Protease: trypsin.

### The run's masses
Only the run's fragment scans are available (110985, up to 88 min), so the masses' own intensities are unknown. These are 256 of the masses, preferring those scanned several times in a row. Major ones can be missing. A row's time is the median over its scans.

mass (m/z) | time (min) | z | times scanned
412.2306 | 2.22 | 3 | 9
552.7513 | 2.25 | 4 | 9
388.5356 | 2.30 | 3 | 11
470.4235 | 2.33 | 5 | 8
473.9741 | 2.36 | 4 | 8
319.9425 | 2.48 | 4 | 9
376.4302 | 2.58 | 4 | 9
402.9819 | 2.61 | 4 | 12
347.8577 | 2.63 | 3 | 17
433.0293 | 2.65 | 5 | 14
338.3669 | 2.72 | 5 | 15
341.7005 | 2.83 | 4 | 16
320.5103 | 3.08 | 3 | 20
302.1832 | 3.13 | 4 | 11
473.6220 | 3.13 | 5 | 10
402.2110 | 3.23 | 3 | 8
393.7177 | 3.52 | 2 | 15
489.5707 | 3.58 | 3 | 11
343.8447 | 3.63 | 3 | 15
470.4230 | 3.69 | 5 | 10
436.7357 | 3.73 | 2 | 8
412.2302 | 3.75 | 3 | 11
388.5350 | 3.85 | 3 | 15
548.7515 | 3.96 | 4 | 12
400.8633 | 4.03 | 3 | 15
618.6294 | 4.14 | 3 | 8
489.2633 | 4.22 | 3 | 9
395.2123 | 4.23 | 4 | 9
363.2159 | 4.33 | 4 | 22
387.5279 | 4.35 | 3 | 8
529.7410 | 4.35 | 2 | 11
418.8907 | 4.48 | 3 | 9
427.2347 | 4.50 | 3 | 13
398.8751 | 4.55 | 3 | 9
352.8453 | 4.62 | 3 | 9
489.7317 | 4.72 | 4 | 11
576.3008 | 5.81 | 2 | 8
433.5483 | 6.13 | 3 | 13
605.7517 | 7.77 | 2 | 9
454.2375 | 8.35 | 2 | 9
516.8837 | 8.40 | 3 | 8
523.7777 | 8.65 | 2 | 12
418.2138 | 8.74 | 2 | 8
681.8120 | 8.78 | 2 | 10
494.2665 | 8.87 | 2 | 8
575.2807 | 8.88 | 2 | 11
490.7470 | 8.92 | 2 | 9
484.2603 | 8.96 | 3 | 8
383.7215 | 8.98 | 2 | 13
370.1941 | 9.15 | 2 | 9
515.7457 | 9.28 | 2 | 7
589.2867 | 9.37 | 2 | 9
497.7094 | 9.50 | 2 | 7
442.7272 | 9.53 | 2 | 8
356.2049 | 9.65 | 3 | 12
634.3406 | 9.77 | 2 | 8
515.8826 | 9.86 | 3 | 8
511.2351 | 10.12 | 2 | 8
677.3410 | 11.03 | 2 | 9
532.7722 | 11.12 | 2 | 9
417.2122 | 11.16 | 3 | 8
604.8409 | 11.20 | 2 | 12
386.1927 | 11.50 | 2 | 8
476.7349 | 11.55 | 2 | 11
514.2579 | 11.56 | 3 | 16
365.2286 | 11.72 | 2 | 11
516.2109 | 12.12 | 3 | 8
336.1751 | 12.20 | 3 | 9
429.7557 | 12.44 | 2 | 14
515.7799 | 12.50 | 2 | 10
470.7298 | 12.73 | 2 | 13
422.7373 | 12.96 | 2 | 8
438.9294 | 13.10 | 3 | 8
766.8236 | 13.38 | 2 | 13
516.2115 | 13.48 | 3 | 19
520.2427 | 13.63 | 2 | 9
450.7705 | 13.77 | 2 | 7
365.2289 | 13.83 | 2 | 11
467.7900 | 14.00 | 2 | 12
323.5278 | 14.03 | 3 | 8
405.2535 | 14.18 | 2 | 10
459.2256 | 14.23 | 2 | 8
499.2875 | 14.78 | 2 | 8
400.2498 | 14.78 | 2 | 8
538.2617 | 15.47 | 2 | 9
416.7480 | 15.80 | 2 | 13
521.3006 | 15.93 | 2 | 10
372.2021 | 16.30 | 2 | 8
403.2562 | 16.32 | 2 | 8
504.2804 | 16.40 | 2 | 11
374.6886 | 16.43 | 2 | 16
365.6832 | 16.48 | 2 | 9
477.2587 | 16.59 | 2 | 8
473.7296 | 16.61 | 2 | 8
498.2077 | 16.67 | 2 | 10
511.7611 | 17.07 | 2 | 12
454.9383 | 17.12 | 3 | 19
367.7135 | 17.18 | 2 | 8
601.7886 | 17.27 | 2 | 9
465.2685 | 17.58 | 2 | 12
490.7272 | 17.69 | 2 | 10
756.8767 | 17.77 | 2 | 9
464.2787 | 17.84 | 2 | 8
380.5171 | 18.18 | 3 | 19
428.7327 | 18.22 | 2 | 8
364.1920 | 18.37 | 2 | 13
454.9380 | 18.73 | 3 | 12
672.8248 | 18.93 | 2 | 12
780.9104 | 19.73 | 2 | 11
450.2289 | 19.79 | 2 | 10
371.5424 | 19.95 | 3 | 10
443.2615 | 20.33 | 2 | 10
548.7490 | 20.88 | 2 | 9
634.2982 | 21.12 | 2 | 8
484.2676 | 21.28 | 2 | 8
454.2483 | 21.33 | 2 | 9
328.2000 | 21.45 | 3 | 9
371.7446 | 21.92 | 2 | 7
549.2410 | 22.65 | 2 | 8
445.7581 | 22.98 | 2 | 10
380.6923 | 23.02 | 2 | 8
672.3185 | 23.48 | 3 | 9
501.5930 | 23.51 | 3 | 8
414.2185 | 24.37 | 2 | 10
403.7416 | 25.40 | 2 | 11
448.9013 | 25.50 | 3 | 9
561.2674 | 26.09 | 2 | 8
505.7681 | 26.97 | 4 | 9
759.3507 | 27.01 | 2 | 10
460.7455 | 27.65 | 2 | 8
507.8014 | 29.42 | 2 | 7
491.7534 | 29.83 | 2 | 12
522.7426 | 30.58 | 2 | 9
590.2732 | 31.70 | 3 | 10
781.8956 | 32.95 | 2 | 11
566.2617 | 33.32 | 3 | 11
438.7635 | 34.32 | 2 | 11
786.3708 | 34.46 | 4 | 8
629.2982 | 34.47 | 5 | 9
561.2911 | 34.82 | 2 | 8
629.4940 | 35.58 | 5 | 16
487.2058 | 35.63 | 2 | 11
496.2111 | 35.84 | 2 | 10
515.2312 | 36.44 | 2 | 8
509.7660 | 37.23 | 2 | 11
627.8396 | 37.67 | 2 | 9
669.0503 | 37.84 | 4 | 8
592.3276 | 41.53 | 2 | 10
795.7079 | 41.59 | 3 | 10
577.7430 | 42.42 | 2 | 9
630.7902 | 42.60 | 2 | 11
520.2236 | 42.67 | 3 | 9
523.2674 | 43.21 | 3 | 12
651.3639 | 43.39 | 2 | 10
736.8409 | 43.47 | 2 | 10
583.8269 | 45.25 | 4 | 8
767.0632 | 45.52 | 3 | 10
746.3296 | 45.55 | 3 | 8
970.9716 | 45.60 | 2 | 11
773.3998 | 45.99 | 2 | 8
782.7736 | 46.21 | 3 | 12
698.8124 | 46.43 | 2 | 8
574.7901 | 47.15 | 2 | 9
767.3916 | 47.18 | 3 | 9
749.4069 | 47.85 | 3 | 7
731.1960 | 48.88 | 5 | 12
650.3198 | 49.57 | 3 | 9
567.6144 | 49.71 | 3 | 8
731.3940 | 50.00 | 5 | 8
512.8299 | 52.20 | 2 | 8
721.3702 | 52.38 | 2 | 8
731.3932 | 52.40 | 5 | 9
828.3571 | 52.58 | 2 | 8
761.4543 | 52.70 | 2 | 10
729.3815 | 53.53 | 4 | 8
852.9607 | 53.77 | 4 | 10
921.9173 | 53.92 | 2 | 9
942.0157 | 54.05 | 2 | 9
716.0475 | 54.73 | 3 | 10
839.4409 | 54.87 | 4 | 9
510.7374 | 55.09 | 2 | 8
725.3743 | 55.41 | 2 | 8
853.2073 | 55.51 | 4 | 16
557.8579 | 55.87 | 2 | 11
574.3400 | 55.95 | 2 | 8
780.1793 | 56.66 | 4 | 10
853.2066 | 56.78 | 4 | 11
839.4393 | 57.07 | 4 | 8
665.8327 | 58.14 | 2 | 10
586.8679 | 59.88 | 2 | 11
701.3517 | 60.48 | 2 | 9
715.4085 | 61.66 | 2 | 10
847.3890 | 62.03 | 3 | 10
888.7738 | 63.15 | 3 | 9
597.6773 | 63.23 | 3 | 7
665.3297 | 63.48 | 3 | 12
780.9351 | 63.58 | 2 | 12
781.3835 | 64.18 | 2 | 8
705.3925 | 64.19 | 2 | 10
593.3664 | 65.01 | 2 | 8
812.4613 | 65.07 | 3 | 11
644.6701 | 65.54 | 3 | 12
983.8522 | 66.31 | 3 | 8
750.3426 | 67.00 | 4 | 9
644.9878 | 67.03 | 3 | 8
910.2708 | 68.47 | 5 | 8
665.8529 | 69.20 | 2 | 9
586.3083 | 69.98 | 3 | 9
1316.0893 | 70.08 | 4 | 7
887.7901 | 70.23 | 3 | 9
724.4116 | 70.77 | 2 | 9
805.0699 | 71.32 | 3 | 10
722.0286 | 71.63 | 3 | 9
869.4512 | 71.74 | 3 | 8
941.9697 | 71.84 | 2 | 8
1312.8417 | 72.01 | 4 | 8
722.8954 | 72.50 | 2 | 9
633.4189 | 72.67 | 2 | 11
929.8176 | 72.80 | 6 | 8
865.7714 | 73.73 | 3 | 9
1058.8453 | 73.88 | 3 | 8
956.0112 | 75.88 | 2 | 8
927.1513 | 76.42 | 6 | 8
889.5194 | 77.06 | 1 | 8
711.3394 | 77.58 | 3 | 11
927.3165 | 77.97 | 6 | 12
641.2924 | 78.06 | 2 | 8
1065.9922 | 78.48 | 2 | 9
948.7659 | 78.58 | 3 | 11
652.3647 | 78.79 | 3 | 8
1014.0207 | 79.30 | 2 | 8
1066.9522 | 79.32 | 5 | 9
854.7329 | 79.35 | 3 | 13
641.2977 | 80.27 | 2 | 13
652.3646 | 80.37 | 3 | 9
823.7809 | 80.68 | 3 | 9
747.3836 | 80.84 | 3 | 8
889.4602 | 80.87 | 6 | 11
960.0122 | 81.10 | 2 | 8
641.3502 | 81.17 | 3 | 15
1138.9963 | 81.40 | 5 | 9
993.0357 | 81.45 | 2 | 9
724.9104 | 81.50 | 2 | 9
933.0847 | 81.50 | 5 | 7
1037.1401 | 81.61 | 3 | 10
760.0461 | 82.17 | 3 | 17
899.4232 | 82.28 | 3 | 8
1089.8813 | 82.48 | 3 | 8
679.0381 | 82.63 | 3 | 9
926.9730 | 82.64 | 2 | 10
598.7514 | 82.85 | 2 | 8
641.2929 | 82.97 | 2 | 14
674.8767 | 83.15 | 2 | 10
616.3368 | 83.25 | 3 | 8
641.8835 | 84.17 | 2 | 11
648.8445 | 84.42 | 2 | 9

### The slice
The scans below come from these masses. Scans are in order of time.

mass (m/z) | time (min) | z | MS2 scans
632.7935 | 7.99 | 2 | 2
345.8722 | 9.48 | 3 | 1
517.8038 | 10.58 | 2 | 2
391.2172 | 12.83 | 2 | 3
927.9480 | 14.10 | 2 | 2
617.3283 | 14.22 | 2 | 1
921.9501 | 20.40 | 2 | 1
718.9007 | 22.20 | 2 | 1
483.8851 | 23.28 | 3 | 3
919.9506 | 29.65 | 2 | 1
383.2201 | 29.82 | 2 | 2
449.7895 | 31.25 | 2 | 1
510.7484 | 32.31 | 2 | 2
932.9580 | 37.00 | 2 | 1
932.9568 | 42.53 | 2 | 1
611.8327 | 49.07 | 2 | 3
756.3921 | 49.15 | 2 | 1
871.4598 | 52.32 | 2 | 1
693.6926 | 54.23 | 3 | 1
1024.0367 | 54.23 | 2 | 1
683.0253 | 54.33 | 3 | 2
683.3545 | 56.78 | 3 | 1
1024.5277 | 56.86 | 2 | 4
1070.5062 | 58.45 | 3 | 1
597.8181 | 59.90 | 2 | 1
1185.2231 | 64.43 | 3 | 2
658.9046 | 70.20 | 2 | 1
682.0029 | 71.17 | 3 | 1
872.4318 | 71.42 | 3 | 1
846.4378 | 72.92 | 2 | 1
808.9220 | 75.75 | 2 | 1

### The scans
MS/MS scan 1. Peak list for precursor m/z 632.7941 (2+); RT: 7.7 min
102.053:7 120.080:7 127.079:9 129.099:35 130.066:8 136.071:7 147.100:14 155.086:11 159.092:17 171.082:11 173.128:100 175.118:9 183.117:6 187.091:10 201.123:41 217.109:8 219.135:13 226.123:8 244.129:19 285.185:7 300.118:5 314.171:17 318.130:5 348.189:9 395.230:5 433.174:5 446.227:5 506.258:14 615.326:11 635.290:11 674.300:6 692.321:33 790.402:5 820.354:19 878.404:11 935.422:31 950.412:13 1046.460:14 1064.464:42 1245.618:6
Top hit: TVEGWGESASNK
Probability correct: 0.99
Other possibilities: none in contention
Annotated peaks: 159.092 = W immonium, 173.128 = a2, 201.123 = b2, 244.129 = y2-NH3, 348.189 = y3, 506.258 = y5, 692.321 = y7, 878.404 = y8, 935.422 = y9, 1046.460 = y10-H2O, 1064.464 = y10

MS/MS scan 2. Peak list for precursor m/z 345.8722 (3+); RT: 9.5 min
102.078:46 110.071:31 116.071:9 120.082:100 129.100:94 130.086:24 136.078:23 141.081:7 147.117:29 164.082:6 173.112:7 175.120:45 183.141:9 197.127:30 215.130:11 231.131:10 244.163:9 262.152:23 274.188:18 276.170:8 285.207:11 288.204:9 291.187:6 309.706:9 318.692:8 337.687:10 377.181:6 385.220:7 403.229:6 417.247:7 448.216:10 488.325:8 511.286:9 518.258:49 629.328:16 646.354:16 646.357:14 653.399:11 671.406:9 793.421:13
Top hit: KFIKDEVR with an M+1 precursor
Probability correct: 0.50
Other possibilities: KFIVVADSR with an M+1 precursor - 0.40
Annotated peaks for the first candidate: 120.082 = F immonium, 175.120 = y1, 274.188 = y2, 276.170 = b2, 385.220 = y3-H2O, 403.229 = y3, 518.258 = y4, 629.328 = y5-NH3, 646.354 = y5

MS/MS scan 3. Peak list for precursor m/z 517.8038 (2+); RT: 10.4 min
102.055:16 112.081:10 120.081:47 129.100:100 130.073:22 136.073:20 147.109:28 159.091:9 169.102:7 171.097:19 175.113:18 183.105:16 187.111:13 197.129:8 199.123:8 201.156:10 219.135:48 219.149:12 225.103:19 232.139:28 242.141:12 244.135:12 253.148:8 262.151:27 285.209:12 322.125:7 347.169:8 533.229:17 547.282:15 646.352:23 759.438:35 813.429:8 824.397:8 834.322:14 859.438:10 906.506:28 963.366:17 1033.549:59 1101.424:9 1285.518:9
Top hit: KFIVVADSR
Probability correct: 0.99
Other possibilities: none in contention
Annotated peaks: 120.081 = F immonium, 262.151 = y2, 547.282 = y5, 646.352 = y6, 759.438 = y7, 906.506 = y8

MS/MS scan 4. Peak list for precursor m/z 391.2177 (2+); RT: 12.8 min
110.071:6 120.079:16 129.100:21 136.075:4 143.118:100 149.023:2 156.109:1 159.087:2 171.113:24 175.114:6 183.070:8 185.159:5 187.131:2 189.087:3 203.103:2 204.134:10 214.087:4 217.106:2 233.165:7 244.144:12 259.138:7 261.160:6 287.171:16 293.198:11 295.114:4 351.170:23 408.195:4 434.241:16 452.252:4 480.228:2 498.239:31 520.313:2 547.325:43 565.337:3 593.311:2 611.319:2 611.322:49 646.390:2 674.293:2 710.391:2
Top hit: AVLFM(ox)GK
Probability correct: 0.99
Other possibilities: none in contention
Annotated peaks: 120.079 = F immonium, 143.118 = a2, 171.113 = b2, 204.134 = y2, 233.165 = internal-LF-CO, 261.160 = internal-LF, 287.171 = y3-CH4SO, 295.114 = internal-FM(ox), 351.170 = y3, 408.195 = internal-LFM(ox), 434.241 = y4-CH4SO, 480.228 = y4-H2O, 498.239 = y4, 547.325 = y5-CH4SO, 611.322 = y5, 646.390 = y6-CH4SO, 710.391 = y6

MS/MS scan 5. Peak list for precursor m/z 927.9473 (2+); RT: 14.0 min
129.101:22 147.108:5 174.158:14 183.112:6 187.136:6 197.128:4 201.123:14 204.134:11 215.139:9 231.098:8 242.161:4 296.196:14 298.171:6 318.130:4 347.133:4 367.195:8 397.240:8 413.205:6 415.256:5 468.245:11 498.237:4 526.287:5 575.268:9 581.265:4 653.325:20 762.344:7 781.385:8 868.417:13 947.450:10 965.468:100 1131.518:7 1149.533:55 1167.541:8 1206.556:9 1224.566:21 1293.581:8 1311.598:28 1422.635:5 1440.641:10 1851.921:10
Top hit: VTITESGW(ox)PSQGQTYGK
Probability correct: 0.90
Other possibilities: none in contention
Annotated peaks: 129.101 = y1-H2O, 183.112 = b2-H2O, 197.128 = internal-TI-H2O, 201.123 = b2, 204.134 = y2, 215.139 = internal-TI, 231.098 = internal-TE, 296.196 = b3-H2O, 318.130 = internal-TES, 347.133 = internal-SGW(ox), 367.195 = y3, 397.240 = b4-H2O, 415.256 = b4, 468.245 = y4, 526.287 = b5-H2O, 575.268 = y10-H2O++, 653.325 = y6, 762.344 = y14-H2O++, 781.385 = y7, 868.417 = y8, 947.450 = y9-H2O, 965.468 = y9, 1149.533 = y10-H2O, 1167.541 = y10, 1206.556 = y11-H2O, 1224.566 = y11, 1293.581 = y12-H2O, 1311.598 = y12, 1422.635 = y13-H2O, 1440.641 = y13

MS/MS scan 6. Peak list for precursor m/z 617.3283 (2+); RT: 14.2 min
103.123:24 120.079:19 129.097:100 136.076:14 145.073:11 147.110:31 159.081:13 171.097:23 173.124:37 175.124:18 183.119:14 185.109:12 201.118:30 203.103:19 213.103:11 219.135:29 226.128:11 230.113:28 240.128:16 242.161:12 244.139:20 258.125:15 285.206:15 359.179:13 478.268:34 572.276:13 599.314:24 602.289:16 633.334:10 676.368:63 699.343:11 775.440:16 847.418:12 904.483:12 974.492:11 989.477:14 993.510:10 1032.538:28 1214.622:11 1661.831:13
Top hit: VTGAEVPTPYAK with an M+1 precursor
Probability correct: 0.99
Other possibilities: none in contention
Annotated peaks: 136.076 = Y immonium, 147.110 = y1, 230.113 = internal-TGA, 478.268 = y4, 676.368 = y6, 775.440 = y7, 904.483 = y8, 1032.538 = y10

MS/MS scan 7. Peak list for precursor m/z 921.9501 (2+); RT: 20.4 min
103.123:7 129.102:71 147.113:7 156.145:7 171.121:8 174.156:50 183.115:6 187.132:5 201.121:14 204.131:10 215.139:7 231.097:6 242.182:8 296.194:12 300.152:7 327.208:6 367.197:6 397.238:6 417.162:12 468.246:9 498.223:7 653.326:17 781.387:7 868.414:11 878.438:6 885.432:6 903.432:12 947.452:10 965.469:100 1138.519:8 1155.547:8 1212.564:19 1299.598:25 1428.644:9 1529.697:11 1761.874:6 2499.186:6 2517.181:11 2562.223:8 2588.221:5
Relative to scan 5, this peptide measures about 11.99 Da lighter. Shared peaks include scan 5's b2, y2, y3, y4, y6, y7, y8 and y9. Shifted by that mass: scan 5's y10 to 1155.547, y11 to 1212.564, y12 to 1299.598, y13 to 1428.644.
Top hit: VTITESGW(kyn)PSQGQTYGK
Probability correct: 0.90
Other possibilities: none in contention
Annotated peaks: 129.102 = y1-H2O, 147.113 = y1, 183.115 = b2-H2O, 201.121 = b2, 204.131 = y2, 215.139 = internal-TI, 231.097 = internal-TE, 296.194 = b3-H2O, 367.197 = y3, 468.246 = y4, 653.326 = y6, 781.387 = y7, 868.414 = y8, 878.438 = b8, 947.452 = y9-H2O, 965.469 = y9, 1138.519 = y10-NH3, 1155.547 = y10, 1212.564 = y11, 1299.598 = y12, 1428.644 = y13, 1529.697 = y14

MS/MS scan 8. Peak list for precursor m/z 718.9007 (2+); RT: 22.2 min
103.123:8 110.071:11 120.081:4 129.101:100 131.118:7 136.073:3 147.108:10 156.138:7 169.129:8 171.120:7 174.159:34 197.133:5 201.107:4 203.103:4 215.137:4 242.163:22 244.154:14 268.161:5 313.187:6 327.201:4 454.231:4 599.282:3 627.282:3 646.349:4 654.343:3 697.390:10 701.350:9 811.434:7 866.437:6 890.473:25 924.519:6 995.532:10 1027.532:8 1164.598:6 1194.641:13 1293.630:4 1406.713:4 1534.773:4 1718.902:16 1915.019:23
Top hit: LQAQALNPAEGVPK with an M+1 precursor
Probability correct: 0.90
Other possibilities: none in contention
Annotated peaks: 129.101 = y1-H2O, 313.187 = b3, 697.390 = y7, 811.434 = y8, 890.473 = b9-NH3, 924.519 = y9, 1194.641 = y12

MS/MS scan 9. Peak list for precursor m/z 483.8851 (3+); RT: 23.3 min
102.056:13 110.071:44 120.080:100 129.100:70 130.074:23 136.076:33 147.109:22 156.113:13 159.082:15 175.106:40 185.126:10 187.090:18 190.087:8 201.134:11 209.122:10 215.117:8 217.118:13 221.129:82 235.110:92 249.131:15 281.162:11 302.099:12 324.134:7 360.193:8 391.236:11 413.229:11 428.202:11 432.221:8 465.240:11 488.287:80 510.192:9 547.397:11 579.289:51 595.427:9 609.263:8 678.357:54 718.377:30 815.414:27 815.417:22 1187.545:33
Top hit: DFGEDAHVFQER
Probability correct: 0.90
Other possibilities: none in contention
Annotated peaks: 102.056 = E immonium, 110.071 = H immonium, 120.080 = F immonium, 235.110 = a2, 302.099 = internal-GED, 432.221 = y3, 579.289 = y4, 678.357 = y5, 815.417 = y6, 1187.545 = y10

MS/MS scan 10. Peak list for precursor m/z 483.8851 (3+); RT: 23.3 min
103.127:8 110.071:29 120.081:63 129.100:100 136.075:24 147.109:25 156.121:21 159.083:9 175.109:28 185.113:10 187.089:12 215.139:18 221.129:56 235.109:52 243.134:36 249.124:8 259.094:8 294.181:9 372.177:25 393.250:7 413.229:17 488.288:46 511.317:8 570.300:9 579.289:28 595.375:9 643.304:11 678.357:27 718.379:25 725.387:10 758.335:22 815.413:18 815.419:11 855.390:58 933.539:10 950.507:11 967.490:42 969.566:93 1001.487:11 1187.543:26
The same precursor as scan 9 and at about the same time. Recurring here: that scan's y4, y5, y6 and y10.
Top hit: DFGEDAHVFQER
Probability correct: 0.90
Other possibilities: none in contention
Annotated peaks: 110.071 = H immonium, 120.081 = F immonium, 235.109 = a2, 579.289 = y4, 678.357 = y5, 815.413 = y6, 1001.487 = y8, 1187.543 = y10

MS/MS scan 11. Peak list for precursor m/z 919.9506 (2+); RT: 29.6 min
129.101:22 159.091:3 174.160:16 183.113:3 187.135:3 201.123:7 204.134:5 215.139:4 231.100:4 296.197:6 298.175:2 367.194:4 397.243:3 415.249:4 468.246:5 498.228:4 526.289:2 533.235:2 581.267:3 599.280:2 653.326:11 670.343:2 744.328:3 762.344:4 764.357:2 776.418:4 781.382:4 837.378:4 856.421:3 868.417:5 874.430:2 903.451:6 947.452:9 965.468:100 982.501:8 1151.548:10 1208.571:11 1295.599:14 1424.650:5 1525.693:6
Relative to scan 7, this peptide measures about 4.00 Da lighter. Shared peaks include that scan's b2, y2, y3, y4, y6, y7, y8 and y9. Shifted by that mass: scan 7's b8 to 874.430, y10 to 1151.548, y11 to 1208.571, y12 to 1295.599, y13 to 1424.650.
Top hit: VTITESGWPSQGQTYGK
Probability correct: 0.99
Other possibilities: none in contention
Annotated peaks: 129.101 = y1-H2O, 159.091 = W immonium, 183.113 = b2-H2O, 201.123 = b2, 204.134 = y2, 215.139 = internal-TI, 231.100 = internal-TE, 296.197 = b3-H2O, 367.194 = y3, 397.243 = b4-H2O, 468.246 = y4, 498.228 = internal-PSQGQ, 526.289 = b5-H2O, 599.280 = internal-PSQGQT, 653.326 = y6, 670.343 = b7-H2O, 764.357 = y7-NH3, 781.382 = y7, 856.421 = b8-H2O, 868.417 = y8, 874.430 = b8, 947.452 = y9-H2O, 965.468 = y9, 1151.548 = y10, 1208.571 = y11, 1295.599 = y12, 1424.650 = y13, 1525.693 = y14

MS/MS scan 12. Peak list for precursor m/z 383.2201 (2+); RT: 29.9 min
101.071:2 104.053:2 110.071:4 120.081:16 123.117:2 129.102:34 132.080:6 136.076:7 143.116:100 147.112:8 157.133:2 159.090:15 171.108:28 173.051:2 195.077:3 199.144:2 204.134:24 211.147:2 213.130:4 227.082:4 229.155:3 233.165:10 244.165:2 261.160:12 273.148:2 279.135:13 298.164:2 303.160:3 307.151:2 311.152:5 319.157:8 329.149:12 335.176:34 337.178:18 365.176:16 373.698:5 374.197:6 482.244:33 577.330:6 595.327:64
Compared with scan 4, this peptide measures about 16.00 Da lighter. The peaks in common include that scan's y2. Shifted by that mass: that scan's y3 to 335.176, y4 to 482.244, y5 to 595.327.
Top hit: AVLFMGK
Probability correct: 0.95
Other possibilities: none in contention
Annotated peaks: 104.053 = M immonium, 120.081 = F immonium, 129.102 = y1-H2O, 143.116 = a2, 147.112 = y1, 204.134 = y2, 233.165 = internal-LF-CO, 261.160 = internal-LF, 298.164 = y5++, 335.176 = y3, 482.244 = y4, 595.327 = y5

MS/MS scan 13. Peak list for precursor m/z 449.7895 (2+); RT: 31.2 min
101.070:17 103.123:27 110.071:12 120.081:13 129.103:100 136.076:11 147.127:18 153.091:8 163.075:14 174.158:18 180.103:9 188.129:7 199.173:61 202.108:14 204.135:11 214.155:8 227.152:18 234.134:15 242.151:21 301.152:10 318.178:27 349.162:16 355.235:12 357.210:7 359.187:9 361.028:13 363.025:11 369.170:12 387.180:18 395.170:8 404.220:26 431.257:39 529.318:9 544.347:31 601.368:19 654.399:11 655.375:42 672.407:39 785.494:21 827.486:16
Top hit: ILQILNGK
Probability correct: 0.99
Other possibilities: none in contention
Annotated peaks: 101.070 = Q immonium, 129.103 = y1-H2O, 204.135 = y2, 301.152 = y3-NH3, 318.178 = y3, 355.235 = b3, 544.347 = y5, 655.375 = y6-NH3, 672.407 = y6, 785.494 = y7

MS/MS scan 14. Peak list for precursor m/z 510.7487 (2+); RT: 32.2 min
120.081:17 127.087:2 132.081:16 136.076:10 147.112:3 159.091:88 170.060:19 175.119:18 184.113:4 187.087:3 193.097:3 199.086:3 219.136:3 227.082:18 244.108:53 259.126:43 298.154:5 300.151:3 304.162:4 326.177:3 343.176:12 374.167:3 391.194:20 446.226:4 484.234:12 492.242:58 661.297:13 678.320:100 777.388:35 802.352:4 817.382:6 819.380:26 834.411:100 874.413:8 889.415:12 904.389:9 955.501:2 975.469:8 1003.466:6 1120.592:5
Top hit: WGVWTSER
Probability correct: 0.99
Other possibilities: none in contention
Annotated peaks: 159.091 = W immonium, 175.119 = y1, 244.108 = b2, 304.162 = y2, 343.176 = b3, 374.167 = y3-NH3, 391.194 = y3, 492.242 = y4, 661.297 = y5-NH3, 678.320 = y5, 777.388 = y6, 817.382 = y7-NH3, 834.411 = y7

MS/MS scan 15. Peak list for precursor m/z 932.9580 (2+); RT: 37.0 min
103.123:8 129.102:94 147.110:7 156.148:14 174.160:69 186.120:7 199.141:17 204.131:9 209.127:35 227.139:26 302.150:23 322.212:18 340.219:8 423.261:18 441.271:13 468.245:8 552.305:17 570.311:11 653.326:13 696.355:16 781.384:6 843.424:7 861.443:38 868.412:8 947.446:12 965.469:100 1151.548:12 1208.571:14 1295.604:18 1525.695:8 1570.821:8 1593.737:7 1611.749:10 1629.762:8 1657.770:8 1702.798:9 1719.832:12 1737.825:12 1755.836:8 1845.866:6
Compared with scan 11, this peptide measures about 26.01 Da heavier. Recurring here: scan 11's y6, y7, y8, y9, y10, y11, y12 and y14. Moved by the same mass: that scan's b2 to 227.139.
Top hit: (+26)-VTITESGWPSQGQTYGK
Probability correct: 0.90
Other possibilities: none in contention
Annotated peaks: 129.102 = y1-H2O, 199.141 = a2, 209.127 = b2-H2O, 227.139 = b2, 322.212 = b3-H2O, 423.261 = b4-H2O, 441.271 = b4, 468.245 = y4, 552.305 = b5-H2O, 570.311 = b5, 653.326 = y6, 696.355 = b7-H2O, 781.384 = y7, 868.412 = y8, 965.469 = y9, 1151.548 = y10, 1208.571 = y11, 1295.604 = y12, 1525.695 = y14

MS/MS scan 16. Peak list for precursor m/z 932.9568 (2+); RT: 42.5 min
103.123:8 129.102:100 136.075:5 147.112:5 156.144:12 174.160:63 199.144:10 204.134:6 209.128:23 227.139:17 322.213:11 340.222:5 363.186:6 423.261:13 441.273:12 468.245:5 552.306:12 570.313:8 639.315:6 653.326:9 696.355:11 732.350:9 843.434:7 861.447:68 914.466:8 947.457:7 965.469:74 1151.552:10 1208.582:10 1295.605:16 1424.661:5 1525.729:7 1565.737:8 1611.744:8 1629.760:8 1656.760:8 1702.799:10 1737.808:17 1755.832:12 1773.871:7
Same precursor as scan 15, but 6 min later. Shared peaks include that scan's b4, b5, y4, y6, y9, y10, y11 and y12.
Top hit: (+26)-VTITESGWPSQGQTYGK
Probability correct: 0.85
Other possibilities: none in contention
Annotated peaks: 129.102 = y1-H2O, 136.075 = Y immonium, 147.112 = y1, 199.144 = a2, 204.134 = y2, 209.128 = b2-H2O, 227.139 = b2, 322.213 = b3-H2O, 340.222 = b3, 423.261 = b4-H2O, 441.273 = b4, 468.245 = y4, 552.306 = b5-H2O, 570.313 = b5, 653.326 = y6, 696.355 = b7-H2O, 947.457 = y9-H2O, 965.469 = y9, 1151.552 = y10, 1208.582 = y11, 1295.605 = y12, 1424.661 = y13

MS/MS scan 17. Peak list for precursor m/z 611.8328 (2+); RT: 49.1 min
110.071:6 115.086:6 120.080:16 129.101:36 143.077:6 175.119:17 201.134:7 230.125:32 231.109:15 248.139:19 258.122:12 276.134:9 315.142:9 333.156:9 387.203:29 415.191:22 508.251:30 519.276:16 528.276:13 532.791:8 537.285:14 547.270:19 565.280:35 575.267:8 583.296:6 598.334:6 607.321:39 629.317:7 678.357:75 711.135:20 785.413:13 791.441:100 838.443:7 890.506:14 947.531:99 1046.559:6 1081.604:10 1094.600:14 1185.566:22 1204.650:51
Top hit: QFGVLAVGFER
Probability correct: 0.99
Other possibilities: none in contention
Annotated peaks: 120.080 = F immonium, 175.119 = y1, 248.139 = a2, 258.122 = b2-H2O, 276.134 = b2, 315.142 = b3-H2O, 333.156 = b3, 508.251 = y4, 528.276 = b5-NH3, 598.334 = b6-H2O, 607.321 = y5, 678.357 = y6, 791.441 = y7, 890.506 = y8, 947.531 = y9, 1094.600 = y10

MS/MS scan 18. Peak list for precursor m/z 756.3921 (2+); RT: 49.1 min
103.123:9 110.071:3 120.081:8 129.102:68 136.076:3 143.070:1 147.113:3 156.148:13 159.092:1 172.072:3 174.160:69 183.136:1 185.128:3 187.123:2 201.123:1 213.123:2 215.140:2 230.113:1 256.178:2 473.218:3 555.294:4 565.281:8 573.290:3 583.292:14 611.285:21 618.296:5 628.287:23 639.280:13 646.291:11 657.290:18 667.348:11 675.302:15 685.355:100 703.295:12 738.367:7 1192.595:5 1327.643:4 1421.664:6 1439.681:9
Top hit: no peptide assigned

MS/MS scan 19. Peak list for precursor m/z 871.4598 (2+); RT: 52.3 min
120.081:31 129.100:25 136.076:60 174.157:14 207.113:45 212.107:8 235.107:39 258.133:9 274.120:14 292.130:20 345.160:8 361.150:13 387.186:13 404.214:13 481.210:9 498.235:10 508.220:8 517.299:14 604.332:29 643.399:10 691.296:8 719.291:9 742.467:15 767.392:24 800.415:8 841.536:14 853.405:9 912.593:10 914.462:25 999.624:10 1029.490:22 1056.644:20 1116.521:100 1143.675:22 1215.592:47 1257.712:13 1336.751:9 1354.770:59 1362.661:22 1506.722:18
Top hit: GGASDPNSGSAVVLEIIR
Probability correct: 0.90
Other possibilities: none in contention
Annotated peaks: 841.536 = y7, 912.593 = y8, 999.624 = y9, 1056.644 = y10, 1143.675 = y11, 1257.712 = y12, 1336.751 = y13-H2O, 1354.770 = y13
Probable co-eluting peptide: YAGSFVSDFYSLQEK, 2+, precursor 870.91. Ions: 235.107 = b2, 292.130 = b3, 404.214 = y3, 517.299 = y4, 604.332 = y5, 767.392 = y6, 914.462 = y7, 1029.490 = y8, 1116.521 = y9, 1215.592 = y10, 1362.661 = y11, 1506.722 = y13

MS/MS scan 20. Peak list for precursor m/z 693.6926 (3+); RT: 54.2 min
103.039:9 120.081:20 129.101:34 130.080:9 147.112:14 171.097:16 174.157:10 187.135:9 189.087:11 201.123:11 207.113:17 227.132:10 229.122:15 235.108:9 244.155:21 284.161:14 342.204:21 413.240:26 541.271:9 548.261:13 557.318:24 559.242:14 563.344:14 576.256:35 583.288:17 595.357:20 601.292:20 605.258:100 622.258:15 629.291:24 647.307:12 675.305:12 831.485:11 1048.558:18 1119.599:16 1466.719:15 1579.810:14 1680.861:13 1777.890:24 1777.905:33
Top hit: STIPTLTDMATDFKPELAK
Probability correct: 0.99
Other possibilities: none in contention
Annotated peaks: 120.081 = F immonium, 129.101 = y1-H2O, 147.112 = y1, 189.087 = b2, 201.123 = y2-NH3, 284.161 = b3-H2O, 413.240 = internal-TIPT, 557.318 = y5, 1048.558 = y9, 1119.599 = y10, 1466.719 = y13, 1579.810 = y14, 1680.861 = y15, 1777.905 = y16

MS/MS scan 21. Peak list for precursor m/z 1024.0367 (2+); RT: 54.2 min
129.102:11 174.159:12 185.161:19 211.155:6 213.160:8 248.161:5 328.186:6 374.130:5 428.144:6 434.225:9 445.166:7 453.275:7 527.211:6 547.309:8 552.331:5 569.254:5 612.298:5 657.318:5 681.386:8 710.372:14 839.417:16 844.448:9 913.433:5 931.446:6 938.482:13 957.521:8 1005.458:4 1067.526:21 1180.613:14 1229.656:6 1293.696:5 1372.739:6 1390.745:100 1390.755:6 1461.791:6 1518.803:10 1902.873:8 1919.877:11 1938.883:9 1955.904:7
Top hit: VIDSNGAPLIEVEYLGETK
Probability correct: 0.99
Other possibilities: none in contention
Annotated peaks: 129.102 = y1-H2O, 213.160 = b2, 248.161 = y2, 328.186 = b3, 374.130 = internal-DSNG, 434.225 = y4, 547.309 = y5, 569.254 = b6-NH3, 657.318 = b7, 681.386 = internal-PLIEVE, 710.372 = y6, 839.417 = y7, 938.482 = y8, 1067.526 = y9, 1180.613 = y10, 1293.696 = y11, 1372.739 = y12-H2O, 1390.745 = y12, 1461.791 = y13, 1518.803 = y14

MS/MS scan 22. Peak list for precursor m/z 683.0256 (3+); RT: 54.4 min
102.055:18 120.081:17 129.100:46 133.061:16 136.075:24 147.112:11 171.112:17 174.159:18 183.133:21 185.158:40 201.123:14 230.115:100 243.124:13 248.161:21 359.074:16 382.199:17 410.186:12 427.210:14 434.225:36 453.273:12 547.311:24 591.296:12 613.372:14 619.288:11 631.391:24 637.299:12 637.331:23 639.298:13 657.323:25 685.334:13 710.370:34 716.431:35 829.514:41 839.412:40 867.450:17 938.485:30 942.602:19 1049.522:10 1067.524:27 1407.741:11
Same neutral mass as scan 21, at another charge and at about the same time. Shared peaks include scan 21's b7, y2, y4, y5, y6, y7, y8 and y9.
Top hit: VIDSNGAPLIEVEYLGETK
Probability correct: 0.99
Other possibilities: none in contention
Annotated peaks: 102.055 = E immonium, 136.075 = Y immonium, 147.112 = y1, 248.161 = y2, 434.225 = y4, 453.273 = internal-PLIE, 547.311 = y5, 639.298 = b7-H2O, 657.323 = b7, 710.370 = y6, 839.412 = y7, 867.450 = b9, 938.485 = y8, 1049.522 = y9-H2O, 1067.524 = y9

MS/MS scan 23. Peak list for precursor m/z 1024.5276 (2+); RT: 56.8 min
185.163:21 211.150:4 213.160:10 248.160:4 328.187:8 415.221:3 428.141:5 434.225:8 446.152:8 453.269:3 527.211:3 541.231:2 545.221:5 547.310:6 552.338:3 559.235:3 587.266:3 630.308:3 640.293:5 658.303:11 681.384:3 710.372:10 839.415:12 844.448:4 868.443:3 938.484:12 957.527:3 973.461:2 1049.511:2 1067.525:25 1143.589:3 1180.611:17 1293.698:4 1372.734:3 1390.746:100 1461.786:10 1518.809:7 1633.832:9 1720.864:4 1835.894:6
Relative to scan 21, the neutral mass is about 0.98 Da heavier. Recurring here: that scan's y7, y8, y9, y10, y11, y12, y13 and y14. Moved by the same mass: scan 21's b7 to 658.303.
Top hit: VIDSN(deam)GAPLIEVEYLGETK
Probability correct: 0.99
Other possibilities: none in contention
Annotated peaks: 185.163 = a2, 213.160 = b2, 248.160 = y2, 328.187 = b3, 415.221 = b4, 434.225 = y4, 453.269 = internal-PLIE, 547.310 = y5, 552.338 = internal-PLIEV, 587.266 = b6, 630.308 = a7, 640.293 = b7-H2O, 658.303 = b7, 681.384 = internal-PLIEVE, 710.372 = y6, 839.415 = y7, 868.443 = b9, 938.484 = y8, 1049.511 = y9-H2O, 1067.525 = y9, 1180.611 = y10, 1293.698 = y11, 1372.734 = y12-H2O, 1390.746 = y12, 1461.786 = y13, 1518.809 = y14, 1633.832 = y15, 1720.864 = y16, 1835.894 = y17

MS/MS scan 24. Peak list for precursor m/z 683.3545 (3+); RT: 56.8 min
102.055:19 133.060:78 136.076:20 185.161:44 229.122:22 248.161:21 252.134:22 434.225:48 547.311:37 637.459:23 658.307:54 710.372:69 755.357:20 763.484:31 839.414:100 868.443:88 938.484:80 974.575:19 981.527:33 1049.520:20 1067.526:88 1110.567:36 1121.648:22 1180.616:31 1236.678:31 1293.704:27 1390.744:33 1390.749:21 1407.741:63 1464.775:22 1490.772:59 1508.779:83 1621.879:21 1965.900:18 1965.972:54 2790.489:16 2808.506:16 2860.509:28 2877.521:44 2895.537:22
The same neutral mass as scan 23, in a different charge state and at about the same time. Recurring here: that scan's y5, y6, y7, y8, y9, y10, y11 and y12.
Top hit: VIDSN(deam)GAPLIEVEYLGETK
Probability correct: 0.90
Other possibilities: none in contention
Annotated peaks: 102.055 = E immonium, 136.076 = Y immonium, 248.161 = y2, 434.225 = y4, 547.311 = y5, 658.307 = b7, 710.372 = y6, 755.357 = b8, 839.414 = y7, 868.443 = b9, 938.484 = y8, 981.527 = b10, 1049.520 = y9-H2O, 1067.526 = y9, 1110.567 = b11, 1180.616 = y10, 1293.704 = y11, 1390.744 = y12

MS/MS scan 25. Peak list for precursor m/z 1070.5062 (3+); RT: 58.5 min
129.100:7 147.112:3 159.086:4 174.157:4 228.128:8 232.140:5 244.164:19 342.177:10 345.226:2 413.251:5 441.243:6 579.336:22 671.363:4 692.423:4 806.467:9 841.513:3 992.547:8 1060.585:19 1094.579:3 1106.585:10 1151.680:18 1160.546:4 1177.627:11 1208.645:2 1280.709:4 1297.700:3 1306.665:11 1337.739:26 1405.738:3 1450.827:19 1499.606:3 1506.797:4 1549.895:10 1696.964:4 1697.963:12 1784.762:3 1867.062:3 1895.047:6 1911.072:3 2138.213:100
Top hit: GTSDDTFYDHYSQLATVEANWNLPHLGR with an M+2 precursor
Probability correct: 0.90
Other possibilities: none in contention
Annotated peaks: 232.140 = y2, 345.226 = y3, 579.336 = y5, 692.423 = y6, 806.467 = y7, 992.547 = y8, 1106.585 = y9, 1177.627 = y10, 1306.665 = y11, 1405.738 = y12, 1506.797 = y13, 1784.762 = b16-H2O

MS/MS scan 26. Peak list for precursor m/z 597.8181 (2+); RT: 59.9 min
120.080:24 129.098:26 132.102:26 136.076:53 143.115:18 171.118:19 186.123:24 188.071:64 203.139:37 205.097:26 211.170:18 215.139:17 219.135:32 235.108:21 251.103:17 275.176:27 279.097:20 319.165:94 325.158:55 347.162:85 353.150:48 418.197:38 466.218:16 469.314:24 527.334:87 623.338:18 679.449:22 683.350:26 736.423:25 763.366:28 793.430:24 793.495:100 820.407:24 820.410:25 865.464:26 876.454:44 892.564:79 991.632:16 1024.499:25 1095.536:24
Top hit: DTLEIFDLTK
Probability correct: 0.90
Other possibilities: none in contention
Annotated peaks: 120.080 = F immonium, 623.338 = y5, 736.423 = y6, 865.464 = y7

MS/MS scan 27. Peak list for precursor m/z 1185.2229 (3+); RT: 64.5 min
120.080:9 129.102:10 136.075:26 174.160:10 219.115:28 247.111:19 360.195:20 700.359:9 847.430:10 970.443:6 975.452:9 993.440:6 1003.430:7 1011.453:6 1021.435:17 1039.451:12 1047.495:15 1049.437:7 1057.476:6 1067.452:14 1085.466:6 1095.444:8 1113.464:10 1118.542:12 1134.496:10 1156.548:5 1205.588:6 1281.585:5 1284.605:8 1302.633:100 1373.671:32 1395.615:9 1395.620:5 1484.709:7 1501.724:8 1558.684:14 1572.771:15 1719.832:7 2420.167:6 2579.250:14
Top hit: M(ox)VLSGEGSDEIFGGYLYFAQAPSAAEFHTESVK
Probability correct: 0.99
Other possibilities: none in contention
Annotated peaks: 120.080 = F immonium, 129.102 = y1-H2O, 136.075 = Y immonium, 219.115 = a2, 247.111 = b2, 360.195 = b3, 700.359 = y6, 847.430 = y7, 1021.435 = b10, 1047.495 = y9, 1118.542 = y10, 1134.496 = b11, 1205.588 = y11, 1281.585 = b12, 1284.605 = y12-H2O, 1302.633 = y12, 1373.671 = y13, 1395.615 = b14, 1484.709 = y14-NH3, 1501.724 = y14, 1558.684 = b15, 1572.771 = y15, 1719.832 = y16, 2420.167 = y22

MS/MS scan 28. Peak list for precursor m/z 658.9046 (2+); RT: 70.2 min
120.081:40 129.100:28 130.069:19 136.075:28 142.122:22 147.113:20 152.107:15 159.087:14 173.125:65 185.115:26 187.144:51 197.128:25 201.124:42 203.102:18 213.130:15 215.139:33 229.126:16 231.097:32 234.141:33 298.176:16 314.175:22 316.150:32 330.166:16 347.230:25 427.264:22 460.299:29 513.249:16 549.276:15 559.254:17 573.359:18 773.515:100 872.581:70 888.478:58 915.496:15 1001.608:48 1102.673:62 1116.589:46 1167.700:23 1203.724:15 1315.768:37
Top hit: LTTEVLSLLLSK
Probability correct: 0.99
Other possibilities: none in contention
Annotated peaks: 147.113 = y1, 187.144 = a2, 197.128 = b2-H2O, 201.124 = internal-LS, 203.102 = internal-TT, 215.139 = b2, 231.097 = internal-TE, 234.141 = y2, 298.176 = b3-H2O, 330.166 = internal-TEV, 347.230 = y3, 773.515 = y7, 872.581 = y8, 1102.673 = y10, 1203.724 = y11

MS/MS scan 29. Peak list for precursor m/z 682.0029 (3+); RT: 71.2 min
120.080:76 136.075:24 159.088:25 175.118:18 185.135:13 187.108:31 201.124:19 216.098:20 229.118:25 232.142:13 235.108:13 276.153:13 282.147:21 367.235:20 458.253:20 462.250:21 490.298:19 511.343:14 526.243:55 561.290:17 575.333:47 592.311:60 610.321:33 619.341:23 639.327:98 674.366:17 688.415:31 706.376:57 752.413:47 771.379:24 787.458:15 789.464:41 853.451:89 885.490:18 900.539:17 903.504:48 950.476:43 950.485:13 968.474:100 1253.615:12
Top hit: VEIDSFVDGIDFSETLTR with an M+1 precursor
Probability correct: 0.90
Other possibilities: none in contention
Annotated peaks: 120.080 = F immonium, 175.118 = y1, 201.124 = a2, 229.118 = b2, 235.108 = internal-SF, 490.298 = y4, 526.243 = b5-H2O, 619.341 = y5, 706.376 = y6, 853.451 = y7, 950.476 = y8-H2O, 968.474 = y8, 1253.615 = y11

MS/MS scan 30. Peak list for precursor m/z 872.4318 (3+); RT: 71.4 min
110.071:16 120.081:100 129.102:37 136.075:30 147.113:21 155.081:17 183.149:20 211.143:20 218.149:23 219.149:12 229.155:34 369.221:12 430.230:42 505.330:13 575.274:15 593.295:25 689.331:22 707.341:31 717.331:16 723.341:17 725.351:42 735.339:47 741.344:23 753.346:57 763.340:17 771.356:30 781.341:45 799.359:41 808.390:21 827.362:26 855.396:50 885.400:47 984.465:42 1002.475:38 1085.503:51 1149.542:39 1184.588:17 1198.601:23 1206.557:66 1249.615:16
Top hit: HPYLSQEFFGPILTVYEYPDAK with an M+1 precursor
Probability correct: 0.50
Other possibilities: HPYLSQEFFGPLLTVYEYPDAK with an M+1 precursor - 0.50
Annotated peaks for the first candidate: 110.071 = H immonium, 120.081 = F immonium, 129.102 = y1-H2O, 136.075 = Y immonium, 147.113 = y1, 155.081 = internal-GP, 183.149 = internal-PI-CO, 211.143 = internal-PI, 218.149 = y2, 430.230 = y4, 575.274 = b9++, 593.295 = y5, 855.396 = b7, 885.400 = y7, 984.465 = y8, 1002.475 = b8, 1085.503 = y9, 1149.542 = b9, 1198.601 = y10, 1206.557 = b10

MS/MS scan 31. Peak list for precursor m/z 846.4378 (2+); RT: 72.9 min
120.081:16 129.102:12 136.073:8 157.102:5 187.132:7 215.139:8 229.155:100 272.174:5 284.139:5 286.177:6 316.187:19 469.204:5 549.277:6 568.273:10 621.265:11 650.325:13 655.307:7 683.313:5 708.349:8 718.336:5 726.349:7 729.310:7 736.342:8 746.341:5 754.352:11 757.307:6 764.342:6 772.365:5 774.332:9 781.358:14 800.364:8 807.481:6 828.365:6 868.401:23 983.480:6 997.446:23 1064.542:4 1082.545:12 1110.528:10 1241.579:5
Top hit: TLAAASPEQNVFFSPL
Probability correct: 0.90
Other possibilities: none in contention
Annotated peaks: 120.081 = F immonium, 215.139 = b2, 229.155 = y2, 286.177 = b3, 316.187 = y3, 469.204 = internal-PEQN, 568.273 = internal-PEQNV, 983.480 = b10, 1064.542 = b11-H2O, 1082.545 = b11

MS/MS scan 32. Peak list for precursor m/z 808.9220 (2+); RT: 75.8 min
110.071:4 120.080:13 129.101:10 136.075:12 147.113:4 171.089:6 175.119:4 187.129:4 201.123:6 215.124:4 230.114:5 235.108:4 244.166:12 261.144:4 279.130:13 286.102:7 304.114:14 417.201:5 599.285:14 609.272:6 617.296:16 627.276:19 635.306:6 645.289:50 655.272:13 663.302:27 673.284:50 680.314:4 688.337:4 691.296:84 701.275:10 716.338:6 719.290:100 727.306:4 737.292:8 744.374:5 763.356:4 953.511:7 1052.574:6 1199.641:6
Top hit: STDLFVTFQSFVPK with an M+1 precursor
Probability correct: 0.90
Other possibilities: none in contention
Annotated peaks: 120.080 = F immonium, 129.101 = y1-H2O, 147.113 = y1, 244.166 = y2, 286.102 = b3-H2O, 304.114 = b3, 417.201 = b4, 953.511 = y8, 1052.574 = y9, 1199.641 = y10

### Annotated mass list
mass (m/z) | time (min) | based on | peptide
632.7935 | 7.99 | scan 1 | TVEGWGESASNK
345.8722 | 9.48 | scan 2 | KFIKDEVR with an M+1 precursor (only a guess)
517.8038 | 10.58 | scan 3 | KFIVVADSR
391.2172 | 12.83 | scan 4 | AVLFM(ox)GK
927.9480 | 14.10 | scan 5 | VTITESGW(ox)PSQGQTYGK
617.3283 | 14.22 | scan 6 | VTGAEVPTPYAK with an M+1 precursor
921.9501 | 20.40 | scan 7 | VTITESGW(kyn)PSQGQTYGK
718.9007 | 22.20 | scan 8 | LQAQALNPAEGVPK with an M+1 precursor
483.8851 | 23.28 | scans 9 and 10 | DFGEDAHVFQER
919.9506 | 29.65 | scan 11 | VTITESGWPSQGQTYGK
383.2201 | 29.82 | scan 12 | AVLFMGK
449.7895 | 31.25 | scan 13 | ILQILNGK
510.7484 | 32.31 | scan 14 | WGVWTSER
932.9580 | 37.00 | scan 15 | (+26)-VTITESGWPSQGQTYGK
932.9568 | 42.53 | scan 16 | (+26)-VTITESGWPSQGQTYGK
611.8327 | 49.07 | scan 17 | QFGVLAVGFER
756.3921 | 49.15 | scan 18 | no label
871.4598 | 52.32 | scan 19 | GGASDPNSGSAVVLEIIR
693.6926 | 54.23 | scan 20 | STIPTLTDMATDFKPELAK
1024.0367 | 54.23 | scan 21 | VIDSNGAPLIEVEYLGETK
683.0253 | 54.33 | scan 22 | VIDSNGAPLIEVEYLGETK
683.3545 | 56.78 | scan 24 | VIDSN(deam)GAPLIEVEYLGETK
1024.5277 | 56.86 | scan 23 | VIDSN(deam)GAPLIEVEYLGETK
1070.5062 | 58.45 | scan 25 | GTSDDTFYDHYSQLATVEANWNLPHLGR with an M+2 precursor
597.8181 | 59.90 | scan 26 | DTLEIFDLTK
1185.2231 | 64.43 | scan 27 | M(ox)VLSGEGSDEIFGGYLYFAQAPSAAEFHTESVK
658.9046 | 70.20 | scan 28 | LTTEVLSLLLSK
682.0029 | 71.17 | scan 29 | VEIDSFVDGIDFSETLTR with an M+1 precursor
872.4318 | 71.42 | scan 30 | HPYLSQEFFGPILTVYEYPDAK with an M+1 precursor (I or L uncertain)
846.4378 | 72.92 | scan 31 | TLAAASPEQNVFFSPL
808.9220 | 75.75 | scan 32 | STDLFVTFQSFVPK with an M+1 precursor